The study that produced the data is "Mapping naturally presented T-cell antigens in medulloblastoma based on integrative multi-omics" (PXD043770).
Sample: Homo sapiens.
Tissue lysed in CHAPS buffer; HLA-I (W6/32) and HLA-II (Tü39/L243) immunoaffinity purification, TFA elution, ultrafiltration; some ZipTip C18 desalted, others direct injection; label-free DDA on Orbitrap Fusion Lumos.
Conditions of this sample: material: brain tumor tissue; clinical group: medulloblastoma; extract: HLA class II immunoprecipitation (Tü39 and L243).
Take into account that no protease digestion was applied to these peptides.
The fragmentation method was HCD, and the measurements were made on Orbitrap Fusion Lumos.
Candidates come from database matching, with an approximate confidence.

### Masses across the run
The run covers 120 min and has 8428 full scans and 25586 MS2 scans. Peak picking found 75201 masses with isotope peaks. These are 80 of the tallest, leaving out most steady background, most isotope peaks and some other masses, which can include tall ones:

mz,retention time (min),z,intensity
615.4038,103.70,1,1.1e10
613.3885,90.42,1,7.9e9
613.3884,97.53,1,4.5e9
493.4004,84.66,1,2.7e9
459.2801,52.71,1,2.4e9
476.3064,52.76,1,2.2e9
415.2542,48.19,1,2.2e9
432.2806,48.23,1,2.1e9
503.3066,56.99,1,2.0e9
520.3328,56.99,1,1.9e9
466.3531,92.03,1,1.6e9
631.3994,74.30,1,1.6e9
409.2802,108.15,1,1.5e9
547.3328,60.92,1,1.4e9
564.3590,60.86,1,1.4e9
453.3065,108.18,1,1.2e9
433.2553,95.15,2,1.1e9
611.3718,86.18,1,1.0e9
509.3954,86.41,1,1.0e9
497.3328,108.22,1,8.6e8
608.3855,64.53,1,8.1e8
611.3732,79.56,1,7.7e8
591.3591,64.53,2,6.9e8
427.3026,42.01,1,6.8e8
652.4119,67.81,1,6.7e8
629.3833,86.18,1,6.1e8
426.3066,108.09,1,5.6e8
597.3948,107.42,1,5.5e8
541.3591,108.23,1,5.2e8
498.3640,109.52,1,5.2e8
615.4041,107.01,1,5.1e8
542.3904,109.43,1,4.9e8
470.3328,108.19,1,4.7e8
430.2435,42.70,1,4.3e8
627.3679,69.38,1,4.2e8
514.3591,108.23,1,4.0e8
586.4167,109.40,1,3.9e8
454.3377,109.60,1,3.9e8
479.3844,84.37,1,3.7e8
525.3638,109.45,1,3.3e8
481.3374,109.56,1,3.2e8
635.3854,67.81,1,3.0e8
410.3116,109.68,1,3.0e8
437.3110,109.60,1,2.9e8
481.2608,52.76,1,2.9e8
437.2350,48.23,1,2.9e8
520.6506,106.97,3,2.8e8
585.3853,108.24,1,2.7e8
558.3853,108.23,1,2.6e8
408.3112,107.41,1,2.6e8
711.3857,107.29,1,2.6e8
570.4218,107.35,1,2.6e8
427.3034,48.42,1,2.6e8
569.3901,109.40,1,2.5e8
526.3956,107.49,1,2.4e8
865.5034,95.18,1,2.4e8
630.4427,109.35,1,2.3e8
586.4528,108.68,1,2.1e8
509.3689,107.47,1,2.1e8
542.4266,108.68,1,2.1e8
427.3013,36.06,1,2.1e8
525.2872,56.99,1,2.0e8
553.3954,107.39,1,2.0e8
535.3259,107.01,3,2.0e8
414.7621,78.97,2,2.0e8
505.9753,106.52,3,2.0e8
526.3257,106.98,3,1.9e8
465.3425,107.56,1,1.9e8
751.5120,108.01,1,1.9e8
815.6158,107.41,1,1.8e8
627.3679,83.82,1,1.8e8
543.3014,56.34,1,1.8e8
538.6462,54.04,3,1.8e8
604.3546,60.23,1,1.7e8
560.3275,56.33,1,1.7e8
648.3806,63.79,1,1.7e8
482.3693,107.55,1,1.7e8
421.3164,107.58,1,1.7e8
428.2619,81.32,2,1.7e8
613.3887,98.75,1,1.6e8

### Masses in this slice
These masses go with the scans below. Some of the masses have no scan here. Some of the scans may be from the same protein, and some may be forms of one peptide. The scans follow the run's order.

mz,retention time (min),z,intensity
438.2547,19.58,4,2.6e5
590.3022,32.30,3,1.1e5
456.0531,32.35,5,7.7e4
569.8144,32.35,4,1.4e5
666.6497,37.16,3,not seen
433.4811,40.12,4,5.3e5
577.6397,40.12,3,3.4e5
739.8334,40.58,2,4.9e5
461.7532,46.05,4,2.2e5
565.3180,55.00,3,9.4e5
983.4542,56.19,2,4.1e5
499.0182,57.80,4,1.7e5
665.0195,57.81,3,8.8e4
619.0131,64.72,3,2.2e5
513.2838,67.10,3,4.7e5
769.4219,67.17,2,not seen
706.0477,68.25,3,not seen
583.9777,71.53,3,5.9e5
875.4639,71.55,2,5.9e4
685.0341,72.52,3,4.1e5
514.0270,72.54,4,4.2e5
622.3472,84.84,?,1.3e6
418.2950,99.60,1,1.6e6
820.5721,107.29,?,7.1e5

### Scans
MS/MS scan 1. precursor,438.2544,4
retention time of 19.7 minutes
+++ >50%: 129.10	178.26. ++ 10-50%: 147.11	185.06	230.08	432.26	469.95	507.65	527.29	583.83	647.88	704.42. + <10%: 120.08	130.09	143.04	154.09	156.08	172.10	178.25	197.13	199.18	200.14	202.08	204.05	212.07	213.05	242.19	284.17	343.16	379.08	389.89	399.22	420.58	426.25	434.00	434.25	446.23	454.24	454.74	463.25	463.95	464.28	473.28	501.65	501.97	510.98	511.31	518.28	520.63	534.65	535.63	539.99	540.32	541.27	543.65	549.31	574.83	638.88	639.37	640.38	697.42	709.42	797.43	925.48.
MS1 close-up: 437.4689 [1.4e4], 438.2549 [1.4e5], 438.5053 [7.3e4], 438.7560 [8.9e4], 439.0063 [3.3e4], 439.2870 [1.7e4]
Proposed sequence: DNILKIKQGAKEQHK
Match probability: 99%
Source protein: Plexin-D1 (PLXND1, Q9Y4D7)
Fragment annotation:
  147.11 y1
  284.17 y2
  541.27 y4
  797.43 y7
  399.22 y7^2
  925.48 y8
  463.25 y8^2
  527.29 y9^2
  583.83 y10^2
  647.88 y11^2
  432.26 y11^3
  704.42 y12^2
  469.95 y12^3
  507.65 y13^3
  230.08 b2
  343.16 b3
  697.42 b6
  129.10 y1-18
  130.09 y1-17
  454.24 y8-18^2
  454.74 y8-17^2
  518.28 y9-18^2
  574.83 y10-18^2
  638.88 y11-18^2
  639.37 y11-17^2
  212.07 b2-18
  213.05 b2-17
  202.08 a2
  434.00 precursor-17^4
  200.14 internal-AK
  242.19 internal-LK
  434.25 precursor-17^4+i

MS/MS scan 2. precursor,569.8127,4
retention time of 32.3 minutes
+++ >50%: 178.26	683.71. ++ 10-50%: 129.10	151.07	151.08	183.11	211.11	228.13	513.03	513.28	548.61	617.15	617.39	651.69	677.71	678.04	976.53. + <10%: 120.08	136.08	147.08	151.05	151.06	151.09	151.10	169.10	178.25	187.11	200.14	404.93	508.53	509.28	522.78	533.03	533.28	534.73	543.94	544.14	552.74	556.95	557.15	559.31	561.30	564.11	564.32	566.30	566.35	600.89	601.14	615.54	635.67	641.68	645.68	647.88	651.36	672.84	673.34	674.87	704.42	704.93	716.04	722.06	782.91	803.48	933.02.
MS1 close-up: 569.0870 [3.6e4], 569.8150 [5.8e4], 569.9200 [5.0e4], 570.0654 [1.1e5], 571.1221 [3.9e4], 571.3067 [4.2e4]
Proposed sequence: LNPSDDNILKIKQGAKEQHK
Match probability: 90%
Source protein: Plexin-D1 (PLXND1, Q9Y4D7)
Fragment annotation:
  647.88 y11^2
  704.42 y12^2
  976.53 y17^2
  651.36 y17^3
  683.71 y18^3
  513.03 y18^4
  228.13 b2
  933.02 b17^2
  129.10 y1-18
  211.11 b2-17
  200.14 a2
  513.28 y18^4+i
  651.69 y17^3+i
  704.93 y12^2+i

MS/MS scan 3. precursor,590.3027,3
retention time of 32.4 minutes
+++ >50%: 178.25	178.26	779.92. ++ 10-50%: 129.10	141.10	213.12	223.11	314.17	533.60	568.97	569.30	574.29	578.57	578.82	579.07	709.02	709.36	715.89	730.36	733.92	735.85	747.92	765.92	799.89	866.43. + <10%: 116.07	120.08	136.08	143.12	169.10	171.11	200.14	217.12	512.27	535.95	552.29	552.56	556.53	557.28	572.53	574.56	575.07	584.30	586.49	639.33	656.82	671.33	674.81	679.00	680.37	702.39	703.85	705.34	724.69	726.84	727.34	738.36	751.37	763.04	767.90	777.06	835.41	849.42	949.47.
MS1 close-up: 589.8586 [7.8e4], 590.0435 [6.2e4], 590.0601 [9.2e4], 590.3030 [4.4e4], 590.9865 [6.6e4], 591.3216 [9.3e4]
Proposed sequence: VAKEYETVM[+15.9949]KGLDRN
Match probability: 90%
Source protein: Cleavage stimulation factor subunit 3 (CSTF3, Q12996)
Fragment annotation:
  574.29 y5
  702.39 y6
  849.42 y7
  671.33 y11^2
  735.85 y12^2
  799.89 y13^2
  533.60 y13^3
  835.41 y14^2
  557.28 y14^3
  171.11 b2
  639.33 y11-64^2
  703.85 y12-64^2
  726.84 y12-18^2
  727.34 y12-17^2
  767.90 y13-64^2
  141.10 b3-18^2
  143.12 a2
  568.97 precursor-64^3
  584.30 precursor-18^3
  136.08 Y immonium
  569.30 precursor-64^3+i

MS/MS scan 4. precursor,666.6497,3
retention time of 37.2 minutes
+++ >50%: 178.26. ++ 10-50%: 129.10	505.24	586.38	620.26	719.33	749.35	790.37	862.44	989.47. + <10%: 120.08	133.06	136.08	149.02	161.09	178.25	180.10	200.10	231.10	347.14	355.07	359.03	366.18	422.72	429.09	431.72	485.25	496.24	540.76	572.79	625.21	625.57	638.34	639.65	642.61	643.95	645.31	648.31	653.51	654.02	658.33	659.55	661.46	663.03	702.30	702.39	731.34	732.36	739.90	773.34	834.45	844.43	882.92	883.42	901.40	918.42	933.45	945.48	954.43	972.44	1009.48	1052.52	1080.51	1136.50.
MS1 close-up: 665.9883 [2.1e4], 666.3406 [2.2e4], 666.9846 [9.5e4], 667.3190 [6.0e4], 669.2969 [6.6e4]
Proposed sequence: ERAQYTLM[+15.9949]AQAVDRDTN
Match probability: 99%
Source protein: Cadherin-11 (CDH11, P55287)
Fragment annotation:
  133.06 y1
  505.24 y4
  620.26 y5
  719.33 y6
  790.37 y7
  918.42 y8
  989.47 y9
  1136.50 y10
  485.25 b4
  648.31 b5
  749.35 b6
  862.44 b7
  431.72 b7^2
  1009.48 b8
  1080.51 b9
  540.76 b9^2
  882.92 b15^2
  933.45 b16^2
  702.30 y6-17
  773.34 y7-17
  901.40 y8-17
  972.44 y9-17
  731.34 b6-18
  366.18 b6-18^2
  844.43 b7-18
  422.72 b7-18^2
  945.48 b8-64
  496.24 b8-18^2
  834.45 a7
  1052.52 a9
  645.31 precursor-64^3
  200.10 internal-AQ
  347.14 internal-M[+15.9949]AQ
  136.08 Y immonium

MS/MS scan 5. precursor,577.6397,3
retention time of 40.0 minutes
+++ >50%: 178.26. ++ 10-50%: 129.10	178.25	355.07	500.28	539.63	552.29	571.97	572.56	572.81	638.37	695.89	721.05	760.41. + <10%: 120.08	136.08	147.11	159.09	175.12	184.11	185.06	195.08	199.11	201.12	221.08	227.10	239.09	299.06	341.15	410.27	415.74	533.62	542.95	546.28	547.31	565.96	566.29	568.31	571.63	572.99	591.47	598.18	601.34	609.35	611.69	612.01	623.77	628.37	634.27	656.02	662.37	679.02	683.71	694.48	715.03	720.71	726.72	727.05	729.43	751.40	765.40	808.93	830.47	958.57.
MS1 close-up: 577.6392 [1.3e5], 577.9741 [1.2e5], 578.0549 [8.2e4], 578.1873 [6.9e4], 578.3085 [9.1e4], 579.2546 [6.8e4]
Proposed sequence: NPEDGFIKTTKPLDR
Match probability: 99%
Source protein: Cadherin-11 (CDH11, P55287)
Fragment annotation:
  175.12 y1
  500.28 y4
  628.37 y5
  729.43 y6
  830.47 y7
  415.74 y7^2
  958.57 y8
  638.37 y11^2
  695.89 y12^2
  760.41 y13^2
  808.93 y14^2
  539.63 y14^3
  341.15 b3
  751.40 y13-18^2
  195.08 b2-17
  184.11 a2
  571.97 precursor-17^3
  120.08 F immonium

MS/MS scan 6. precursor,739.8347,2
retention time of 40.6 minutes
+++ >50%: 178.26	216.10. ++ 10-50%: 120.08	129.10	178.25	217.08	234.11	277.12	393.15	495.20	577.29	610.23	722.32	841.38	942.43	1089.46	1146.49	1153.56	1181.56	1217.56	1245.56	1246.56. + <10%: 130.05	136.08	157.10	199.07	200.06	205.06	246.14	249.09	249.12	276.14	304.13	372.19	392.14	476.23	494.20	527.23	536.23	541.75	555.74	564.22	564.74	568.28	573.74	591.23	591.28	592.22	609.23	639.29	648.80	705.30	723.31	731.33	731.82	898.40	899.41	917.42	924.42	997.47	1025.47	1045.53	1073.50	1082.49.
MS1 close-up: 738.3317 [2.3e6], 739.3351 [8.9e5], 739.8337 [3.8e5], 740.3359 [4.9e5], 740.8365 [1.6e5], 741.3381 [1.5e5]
Proposed sequence: GDFRYTTTM[+15.9949]GVNT
Match probability: 98%
Source protein: Complement C1r subcomponent (C1R, P00736)
Fragment annotation:
  234.11 y2
  476.23 b4
  639.29 b5
  841.38 b7
  942.43 b8
  1089.46 b9
  1146.49 b10
  573.74 b10^2
  1245.56 b11
  216.10 y2-18
  217.08 y2-17
  372.19 y4-18
  722.32 b6-18
  723.31 b6-17
  924.42 b8-18
  1025.47 b9-64
  536.23 b9-18^2
  1082.49 b10-64
  564.74 b10-18^2
  1181.56 b11-64
  1217.56 a11
  129.10 internal-GV-28
  157.10 internal-GV
  205.06 internal-M[+15.9949]G
  249.09 internal-TM[+15.9949]
  304.13 internal-M[+15.9949]GV
  568.28 internal-FRYT
  120.08 F immonium
  136.08 Y immonium
  1246.56 b11+i

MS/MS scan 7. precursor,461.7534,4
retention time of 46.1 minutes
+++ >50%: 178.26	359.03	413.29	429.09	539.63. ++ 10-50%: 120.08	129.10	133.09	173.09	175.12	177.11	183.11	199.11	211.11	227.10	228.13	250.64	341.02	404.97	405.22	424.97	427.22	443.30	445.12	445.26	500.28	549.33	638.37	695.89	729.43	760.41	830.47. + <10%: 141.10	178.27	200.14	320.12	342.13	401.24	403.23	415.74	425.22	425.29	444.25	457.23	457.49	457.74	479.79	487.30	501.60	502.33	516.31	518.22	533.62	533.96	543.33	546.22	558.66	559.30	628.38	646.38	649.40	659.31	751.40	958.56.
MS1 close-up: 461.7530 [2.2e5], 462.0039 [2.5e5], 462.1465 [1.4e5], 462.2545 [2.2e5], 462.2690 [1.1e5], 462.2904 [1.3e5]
Compared with scan 5, this peptide measures about 113.09 Da heavier. Shared peaks include scan 5's y6, y7, y7^2, y8, y11^2, y12^2, y13^2 and y14^3.
Proposed sequence: INPEDGFIKTTKPLDR
Match probability: 99%
Source protein: Cadherin-11 (CDH11, P55287)
Fragment annotation:
  175.12 y1
  403.23 y3
  500.28 y4
  250.64 y4^2
  628.38 y5
  729.43 y6
  830.47 y7
  415.74 y7^2
  958.56 y8
  479.79 y8^2
  638.37 y11^2
  695.89 y12^2
  760.41 y13^2
  539.63 y14^3
  404.97 y14^4
  228.13 b2
  751.40 y13-18^2
  211.11 b2-17
  200.14 a2
  320.12 internal-DGF
  342.13 internal-PED
  546.22 internal-PEDGF
  659.31 internal-PEDGFI
  120.08 F immonium
  405.22 y14^4+i

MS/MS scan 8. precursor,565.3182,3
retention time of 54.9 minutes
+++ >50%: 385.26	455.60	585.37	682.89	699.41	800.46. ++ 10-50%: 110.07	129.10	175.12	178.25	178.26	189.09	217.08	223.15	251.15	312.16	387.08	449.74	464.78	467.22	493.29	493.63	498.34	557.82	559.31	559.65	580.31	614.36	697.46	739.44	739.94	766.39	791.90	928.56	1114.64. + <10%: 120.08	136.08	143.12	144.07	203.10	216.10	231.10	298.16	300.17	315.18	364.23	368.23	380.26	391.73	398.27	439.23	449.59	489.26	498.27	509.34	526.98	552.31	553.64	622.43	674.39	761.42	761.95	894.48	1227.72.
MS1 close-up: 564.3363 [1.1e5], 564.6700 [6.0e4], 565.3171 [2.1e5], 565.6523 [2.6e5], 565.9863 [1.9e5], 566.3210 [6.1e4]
Proposed sequence: DTLHIWKTNSLPLR
Match probability: 75%
Alternative assignments: DTIHIWKTNSLPLR (prob. 20%)
Source protein: Plexin-D1 (PLXND1, Q9Y4D7) (or a close relative)
Fragment annotation (top candidate):
  175.12 y1
  385.26 y3
  498.34 y4
  585.37 y5
  699.41 y6
  800.46 y7
  928.56 y8
  464.78 y8^2
  1114.64 y9
  557.82 y9^2
  1227.72 y10
  614.36 y10^2
  682.89 y11^2
  455.60 y11^3
  493.29 y12^3
  526.98 y13^3
  217.08 b2
  467.22 b4
  580.31 b5
  766.39 b6
  894.48 b7
  498.27 b8^2
  368.23 y3-17
  391.73 y7-18^2
  674.39 y11-17^2
  312.16 b3-18
  439.23 b7-17^2
  489.26 b8-18^2
  189.09 a2
  552.31 a5
  559.31 precursor-18^3
  559.65 precursor-17^3
  216.10 internal-TN
  223.15 internal-LH-28
  251.15 internal-LH
  300.17 internal-IW
  315.18 internal-WK
  364.23 internal-LHI
  110.07 H immonium
  493.63 y12^3+i

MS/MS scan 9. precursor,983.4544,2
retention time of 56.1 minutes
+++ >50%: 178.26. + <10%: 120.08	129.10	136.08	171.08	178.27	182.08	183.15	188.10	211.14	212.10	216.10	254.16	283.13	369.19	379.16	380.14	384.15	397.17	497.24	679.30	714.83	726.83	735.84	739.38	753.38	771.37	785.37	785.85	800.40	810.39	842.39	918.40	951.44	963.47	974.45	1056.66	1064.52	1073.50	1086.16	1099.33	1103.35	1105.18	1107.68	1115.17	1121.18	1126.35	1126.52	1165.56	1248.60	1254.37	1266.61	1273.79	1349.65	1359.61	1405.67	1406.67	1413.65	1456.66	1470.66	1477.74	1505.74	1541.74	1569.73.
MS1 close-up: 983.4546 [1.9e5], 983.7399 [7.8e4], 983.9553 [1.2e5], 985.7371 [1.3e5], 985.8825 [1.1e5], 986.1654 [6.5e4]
Proposed sequence: LPNGDFRYTTTM[+15.9949]GVNTY
Match probability: 99%
Source protein: Complement C1r subcomponent (C1R, P00736)
Fragment annotation:
  182.08 y1
  283.13 y2
  397.17 y3
  211.14 b2
  497.24 b5
  800.40 b7
  963.47 b8
  1064.52 b9
  1165.56 b10
  1266.61 b11
  1413.65 b12
  1470.66 b13
  735.84 b13^2
  1569.73 b14
  785.37 b14^2
  842.39 b15^2
  379.16 y3-18
  380.14 y3-17
  1405.67 y12-64
  918.40 y16-17^2
  1248.60 b11-18
  1349.65 b12-64
  1406.67 b13-64
  726.83 b13-18^2
  1505.74 b14-64
  183.15 a2
  1541.74 a14
  974.45 precursor-18^2
  384.15 internal-PNGD
  120.08 F immonium
  136.08 Y immonium

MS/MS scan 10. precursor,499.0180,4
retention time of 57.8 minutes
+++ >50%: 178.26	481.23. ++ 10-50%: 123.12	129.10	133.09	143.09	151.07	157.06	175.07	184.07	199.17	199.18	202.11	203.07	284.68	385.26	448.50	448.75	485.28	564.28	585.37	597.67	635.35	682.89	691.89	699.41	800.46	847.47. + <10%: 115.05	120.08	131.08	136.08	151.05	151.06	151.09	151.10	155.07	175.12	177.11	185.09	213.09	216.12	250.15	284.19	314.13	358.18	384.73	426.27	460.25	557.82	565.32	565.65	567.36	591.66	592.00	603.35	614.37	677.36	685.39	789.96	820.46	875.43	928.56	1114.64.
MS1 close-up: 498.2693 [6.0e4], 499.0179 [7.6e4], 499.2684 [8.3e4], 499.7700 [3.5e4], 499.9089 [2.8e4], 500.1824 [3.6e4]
Proposed sequence: SDPDTLHIWKTNSLPLR
Match probability: 99%
Source protein: Plexin-D1 (PLXND1, Q9Y4D7)
Fragment annotation:
  175.12 y1
  385.26 y3
  585.37 y5
  699.41 y6
  800.46 y7
  928.56 y8
  1114.64 y9
  557.82 y9^2
  614.37 y10^2
  682.89 y11^2
  789.96 y13^2
  847.47 y14^2
  565.32 y14^3
  597.67 y15^3
  448.50 y15^4
  203.07 b2
  567.36 y5-18
  284.19 y5-18^2
  175.07 a2
  314.13 internal-PDT
  564.28 internal-PDTLH
  677.36 internal-PDTLHI
  448.75 y15^4+i

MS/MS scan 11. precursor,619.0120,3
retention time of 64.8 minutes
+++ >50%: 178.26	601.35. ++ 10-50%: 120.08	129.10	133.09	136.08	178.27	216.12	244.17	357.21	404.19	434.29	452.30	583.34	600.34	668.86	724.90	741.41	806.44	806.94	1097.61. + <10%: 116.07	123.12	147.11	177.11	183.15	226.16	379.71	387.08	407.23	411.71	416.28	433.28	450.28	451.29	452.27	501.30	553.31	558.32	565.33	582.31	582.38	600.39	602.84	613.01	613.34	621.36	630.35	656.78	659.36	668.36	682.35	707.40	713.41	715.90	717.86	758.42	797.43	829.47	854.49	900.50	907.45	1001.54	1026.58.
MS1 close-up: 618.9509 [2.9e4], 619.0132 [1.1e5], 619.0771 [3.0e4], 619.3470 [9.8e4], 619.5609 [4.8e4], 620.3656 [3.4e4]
Proposed sequence: LGDRWILTAAHTLYPK
Match probability: 80%
Alternative assignments: LGDRWILTAAHTIYPK (prob. 20%)
Source protein: Complement C1r subcomponent (C1R, P00736) (or a close relative)
Fragment annotation (top candidate):
  147.11 y1
  244.17 y2
  407.23 y3
  621.36 y5
  758.42 y6
  379.71 y6^2
  829.47 y7
  900.50 y8
  1001.54 y9
  707.40 y12^2
  741.41 b6
  854.49 b7
  1026.58 b9
  1097.61 b10
  668.36 b12^2
  724.90 b13^2
  806.44 b14^2
  129.10 y1-18
  226.16 y2-18
  659.36 b12-18^2
  715.90 b13-18^2
  797.43 b14-18^2
  713.41 a6
  613.01 precursor-18^3
  613.34 precursor-17^3
  136.08 Y immonium
  668.86 b12^2+i
  806.94 b14^2+i

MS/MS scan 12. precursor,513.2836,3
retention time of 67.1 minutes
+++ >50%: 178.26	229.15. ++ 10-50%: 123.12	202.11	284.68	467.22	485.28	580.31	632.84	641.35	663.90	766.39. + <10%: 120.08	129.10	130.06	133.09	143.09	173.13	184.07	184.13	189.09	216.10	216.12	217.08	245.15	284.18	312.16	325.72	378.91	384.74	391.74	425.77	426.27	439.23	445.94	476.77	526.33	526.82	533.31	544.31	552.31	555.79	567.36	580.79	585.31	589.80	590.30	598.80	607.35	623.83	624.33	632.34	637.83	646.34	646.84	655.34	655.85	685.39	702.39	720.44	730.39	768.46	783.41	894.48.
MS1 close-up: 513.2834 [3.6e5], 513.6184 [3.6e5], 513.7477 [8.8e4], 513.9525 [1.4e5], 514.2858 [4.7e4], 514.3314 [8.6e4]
Proposed sequence: DTLHIWKTNSLPL
Match probability: 75%
Alternative assignments: DTIHIWKTNSLPL (prob. 20%)
Source protein: Plexin-D1 (PLXND1, Q9Y4D7) (or a close relative)
Fragment annotation (top candidate):
  229.15 y2
  217.08 b2
  467.22 b4
  580.31 b5
  766.39 b6
  894.48 b7
  598.80 b10^2
  655.34 b11^2
  312.16 b3-18
  439.23 b7-17^2
  589.80 b10-18^2
  590.30 b10-17^2
  646.34 b11-18^2
  189.09 a2
  552.31 a5
  646.84 b11-18^2+i
  655.85 b11^2+i

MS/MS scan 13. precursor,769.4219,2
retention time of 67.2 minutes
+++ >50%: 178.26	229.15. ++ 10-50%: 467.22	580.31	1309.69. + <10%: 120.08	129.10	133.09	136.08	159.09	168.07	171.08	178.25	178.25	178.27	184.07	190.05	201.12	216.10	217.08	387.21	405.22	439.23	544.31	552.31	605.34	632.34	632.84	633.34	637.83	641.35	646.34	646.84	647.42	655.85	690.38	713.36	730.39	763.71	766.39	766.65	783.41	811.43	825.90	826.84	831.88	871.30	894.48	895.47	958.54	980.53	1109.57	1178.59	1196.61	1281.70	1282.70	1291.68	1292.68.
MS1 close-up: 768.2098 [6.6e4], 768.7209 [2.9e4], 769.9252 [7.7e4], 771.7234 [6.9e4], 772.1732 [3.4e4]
Proposed sequence: DTLHIWKTNSLPL
Match probability: 75%
Alternative assignments: DTIHIWKTNSLPL (prob. 20%)
Source protein: Plexin-D1 (PLXND1, Q9Y4D7) (or a close relative)
Fragment annotation (top candidate):
  229.15 y2
  958.54 y8
  217.08 b2
  467.22 b4
  580.31 b5
  766.39 b6
  894.48 b7
  1109.57 b9
  1196.61 b10
  1309.69 b11
  439.23 b7-17^2
  1178.59 b10-18
  1291.68 b11-18
  646.34 b11-18^2
  552.31 a5
  1281.70 a11
  159.09 W immonium
  646.84 b11-18^2+i
  1282.70 a11+i
  1292.68 b11-18+i

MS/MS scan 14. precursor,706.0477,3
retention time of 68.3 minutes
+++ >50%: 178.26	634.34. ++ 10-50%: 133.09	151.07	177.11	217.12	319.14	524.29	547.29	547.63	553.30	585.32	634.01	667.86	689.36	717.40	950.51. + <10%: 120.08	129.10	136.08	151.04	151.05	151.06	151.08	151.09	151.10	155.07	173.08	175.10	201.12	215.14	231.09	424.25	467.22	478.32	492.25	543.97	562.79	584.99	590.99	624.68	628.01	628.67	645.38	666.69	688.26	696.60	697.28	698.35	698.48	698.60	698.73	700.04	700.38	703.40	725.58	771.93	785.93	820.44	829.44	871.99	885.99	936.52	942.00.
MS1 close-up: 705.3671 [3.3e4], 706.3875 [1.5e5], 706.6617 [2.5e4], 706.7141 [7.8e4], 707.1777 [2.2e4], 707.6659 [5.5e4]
Proposed sequence: SRDRFSYVLPLVHSLEPT
Match probability: 90%
Source protein: Plexin-D1 (PLXND1, Q9Y4D7)
Fragment annotation:
  217.12 y2
  562.79 b9^2
  667.86 b11^2
  717.40 b12^2
  785.93 b13^2
  829.44 b14^2
  885.99 b15^2
  950.51 b16^2
  820.44 b14-18^2
  942.00 b16-17^2
  700.04 precursor-18^3
  467.22 internal-HSLE
  120.08 F immonium
  136.08 Y immonium
  700.38 precursor-18^3+i

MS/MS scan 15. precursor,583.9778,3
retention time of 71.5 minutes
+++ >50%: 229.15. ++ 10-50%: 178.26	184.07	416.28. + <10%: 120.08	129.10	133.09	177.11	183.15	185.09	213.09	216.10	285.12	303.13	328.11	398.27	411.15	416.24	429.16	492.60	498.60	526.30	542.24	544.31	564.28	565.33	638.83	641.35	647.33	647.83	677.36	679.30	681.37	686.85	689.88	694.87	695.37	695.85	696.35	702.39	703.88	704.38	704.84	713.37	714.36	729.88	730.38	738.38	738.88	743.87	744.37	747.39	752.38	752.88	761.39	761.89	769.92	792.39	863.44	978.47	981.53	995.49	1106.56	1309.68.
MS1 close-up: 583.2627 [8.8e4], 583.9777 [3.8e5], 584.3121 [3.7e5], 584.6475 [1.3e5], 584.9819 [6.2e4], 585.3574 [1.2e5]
Proposed sequence: DPDTLHIWKTNSLPL
Match probability: 99%
Source protein: Plexin-D1 (PLXND1, Q9Y4D7)
Fragment annotation:
  229.15 y2
  213.09 b2
  328.11 b3
  429.16 b4
  542.24 b5
  679.30 b6
  792.39 b7
  978.47 b8
  1106.56 b9
  704.84 b12^2
  761.39 b13^2
  411.15 b4-18
  752.38 b13-18^2
  752.88 b13-17^2
  185.09 a2
  216.10 internal-TN
  285.12 internal-TNS-18
  303.13 internal-TNS
  564.28 internal-PDTLH
  677.36 internal-PDTLHI
  761.89 b13^2+i

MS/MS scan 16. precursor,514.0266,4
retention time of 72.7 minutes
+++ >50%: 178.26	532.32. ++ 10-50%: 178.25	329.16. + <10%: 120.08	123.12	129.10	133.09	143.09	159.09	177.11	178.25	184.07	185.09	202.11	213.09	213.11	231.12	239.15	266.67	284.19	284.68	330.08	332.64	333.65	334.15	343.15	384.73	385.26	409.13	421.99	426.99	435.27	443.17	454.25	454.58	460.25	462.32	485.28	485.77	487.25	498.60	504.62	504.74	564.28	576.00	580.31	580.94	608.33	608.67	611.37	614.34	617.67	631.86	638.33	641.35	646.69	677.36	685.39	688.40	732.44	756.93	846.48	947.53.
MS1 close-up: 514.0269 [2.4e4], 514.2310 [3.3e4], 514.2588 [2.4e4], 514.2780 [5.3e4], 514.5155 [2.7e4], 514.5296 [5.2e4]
Proposed sequence: DPDTLHIWKTNSLPLRF
Match probability: 99%
Source protein: Plexin-D1 (PLXND1, Q9Y4D7)
Fragment annotation:
  435.27 y3
  532.32 y4
  266.67 y4^2
  732.44 y6
  846.48 y7
  947.53 y8
  504.62 y12^3
  576.00 y14^3
  614.34 y15^3
  646.69 y16^3
  213.09 b2
  185.09 a2
  564.28 internal-PDTLH
  677.36 internal-PDTLHI
  120.08 F immonium
  159.09 W immonium

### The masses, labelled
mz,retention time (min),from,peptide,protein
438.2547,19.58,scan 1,DNILKIKQGAKEQHK,PLXND1
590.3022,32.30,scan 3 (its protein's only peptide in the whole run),VAKEYETVM[+15.9949]KGLDRN,CSTF3 (rests on one peptide)
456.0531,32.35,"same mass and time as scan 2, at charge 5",LNPSDDNILKIKQGAKEQHK,PLXND1
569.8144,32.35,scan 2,LNPSDDNILKIKQGAKEQHK,PLXND1
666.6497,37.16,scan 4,ERAQYTLM[+15.9949]AQAVDRDTN,CDH11
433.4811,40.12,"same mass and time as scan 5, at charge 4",NPEDGFIKTTKPLDR,CDH11
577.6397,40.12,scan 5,NPEDGFIKTTKPLDR,CDH11
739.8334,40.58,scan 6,GDFRYTTTM[+15.9949]GVNT,C1R
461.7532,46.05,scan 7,INPEDGFIKTTKPLDR,CDH11
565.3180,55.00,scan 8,DTLHIWKTNSLPLR (I or L uncertain),PLXND1 (or a close relative)
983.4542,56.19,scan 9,LPNGDFRYTTTM[+15.9949]GVNTY,C1R
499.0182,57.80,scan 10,SDPDTLHIWKTNSLPLR,PLXND1
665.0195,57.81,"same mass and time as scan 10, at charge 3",SDPDTLHIWKTNSLPLR,PLXND1
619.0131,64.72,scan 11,LGDRWILTAAHTLYPK (I or L uncertain),C1R (or a close relative)
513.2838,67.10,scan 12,DTLHIWKTNSLPL (I or L uncertain),PLXND1 (or a close relative)
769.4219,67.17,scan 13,DTLHIWKTNSLPL (I or L uncertain),PLXND1 (or a close relative)
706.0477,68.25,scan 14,SRDRFSYVLPLVHSLEPT,PLXND1
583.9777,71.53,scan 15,DPDTLHIWKTNSLPL,PLXND1
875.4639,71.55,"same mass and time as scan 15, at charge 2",DPDTLHIWKTNSLPL,PLXND1
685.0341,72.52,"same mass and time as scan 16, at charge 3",DPDTLHIWKTNSLPLRF,PLXND1
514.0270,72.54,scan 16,DPDTLHIWKTNSLPLRF,PLXND1
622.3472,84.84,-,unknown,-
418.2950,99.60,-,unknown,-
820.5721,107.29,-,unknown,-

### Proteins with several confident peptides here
- Scans 1, 2, 8, 10, 12, 13, 14, 15 and 16: 8 peptides of Plexin-D1 (PLXND1, Q9Y4D7). These scans cover residues 257-276, 972-989 and 1754-1771 of its 1925 residues. 2 of the peptides could also come from a close relative.
- Scans 4, 5 and 7: 3 peptides of Cadherin-11 (CDH11, P55287). These scans cover residues 120-136 and 433-448 of its 796 residues.
- Scans 6, 9 and 11: 3 peptides of Complement C1r subcomponent (C1R, P00736). These scans cover residues 382-398 and 492-507 of its 705 residues. 1 of the peptides could also come from a close relative.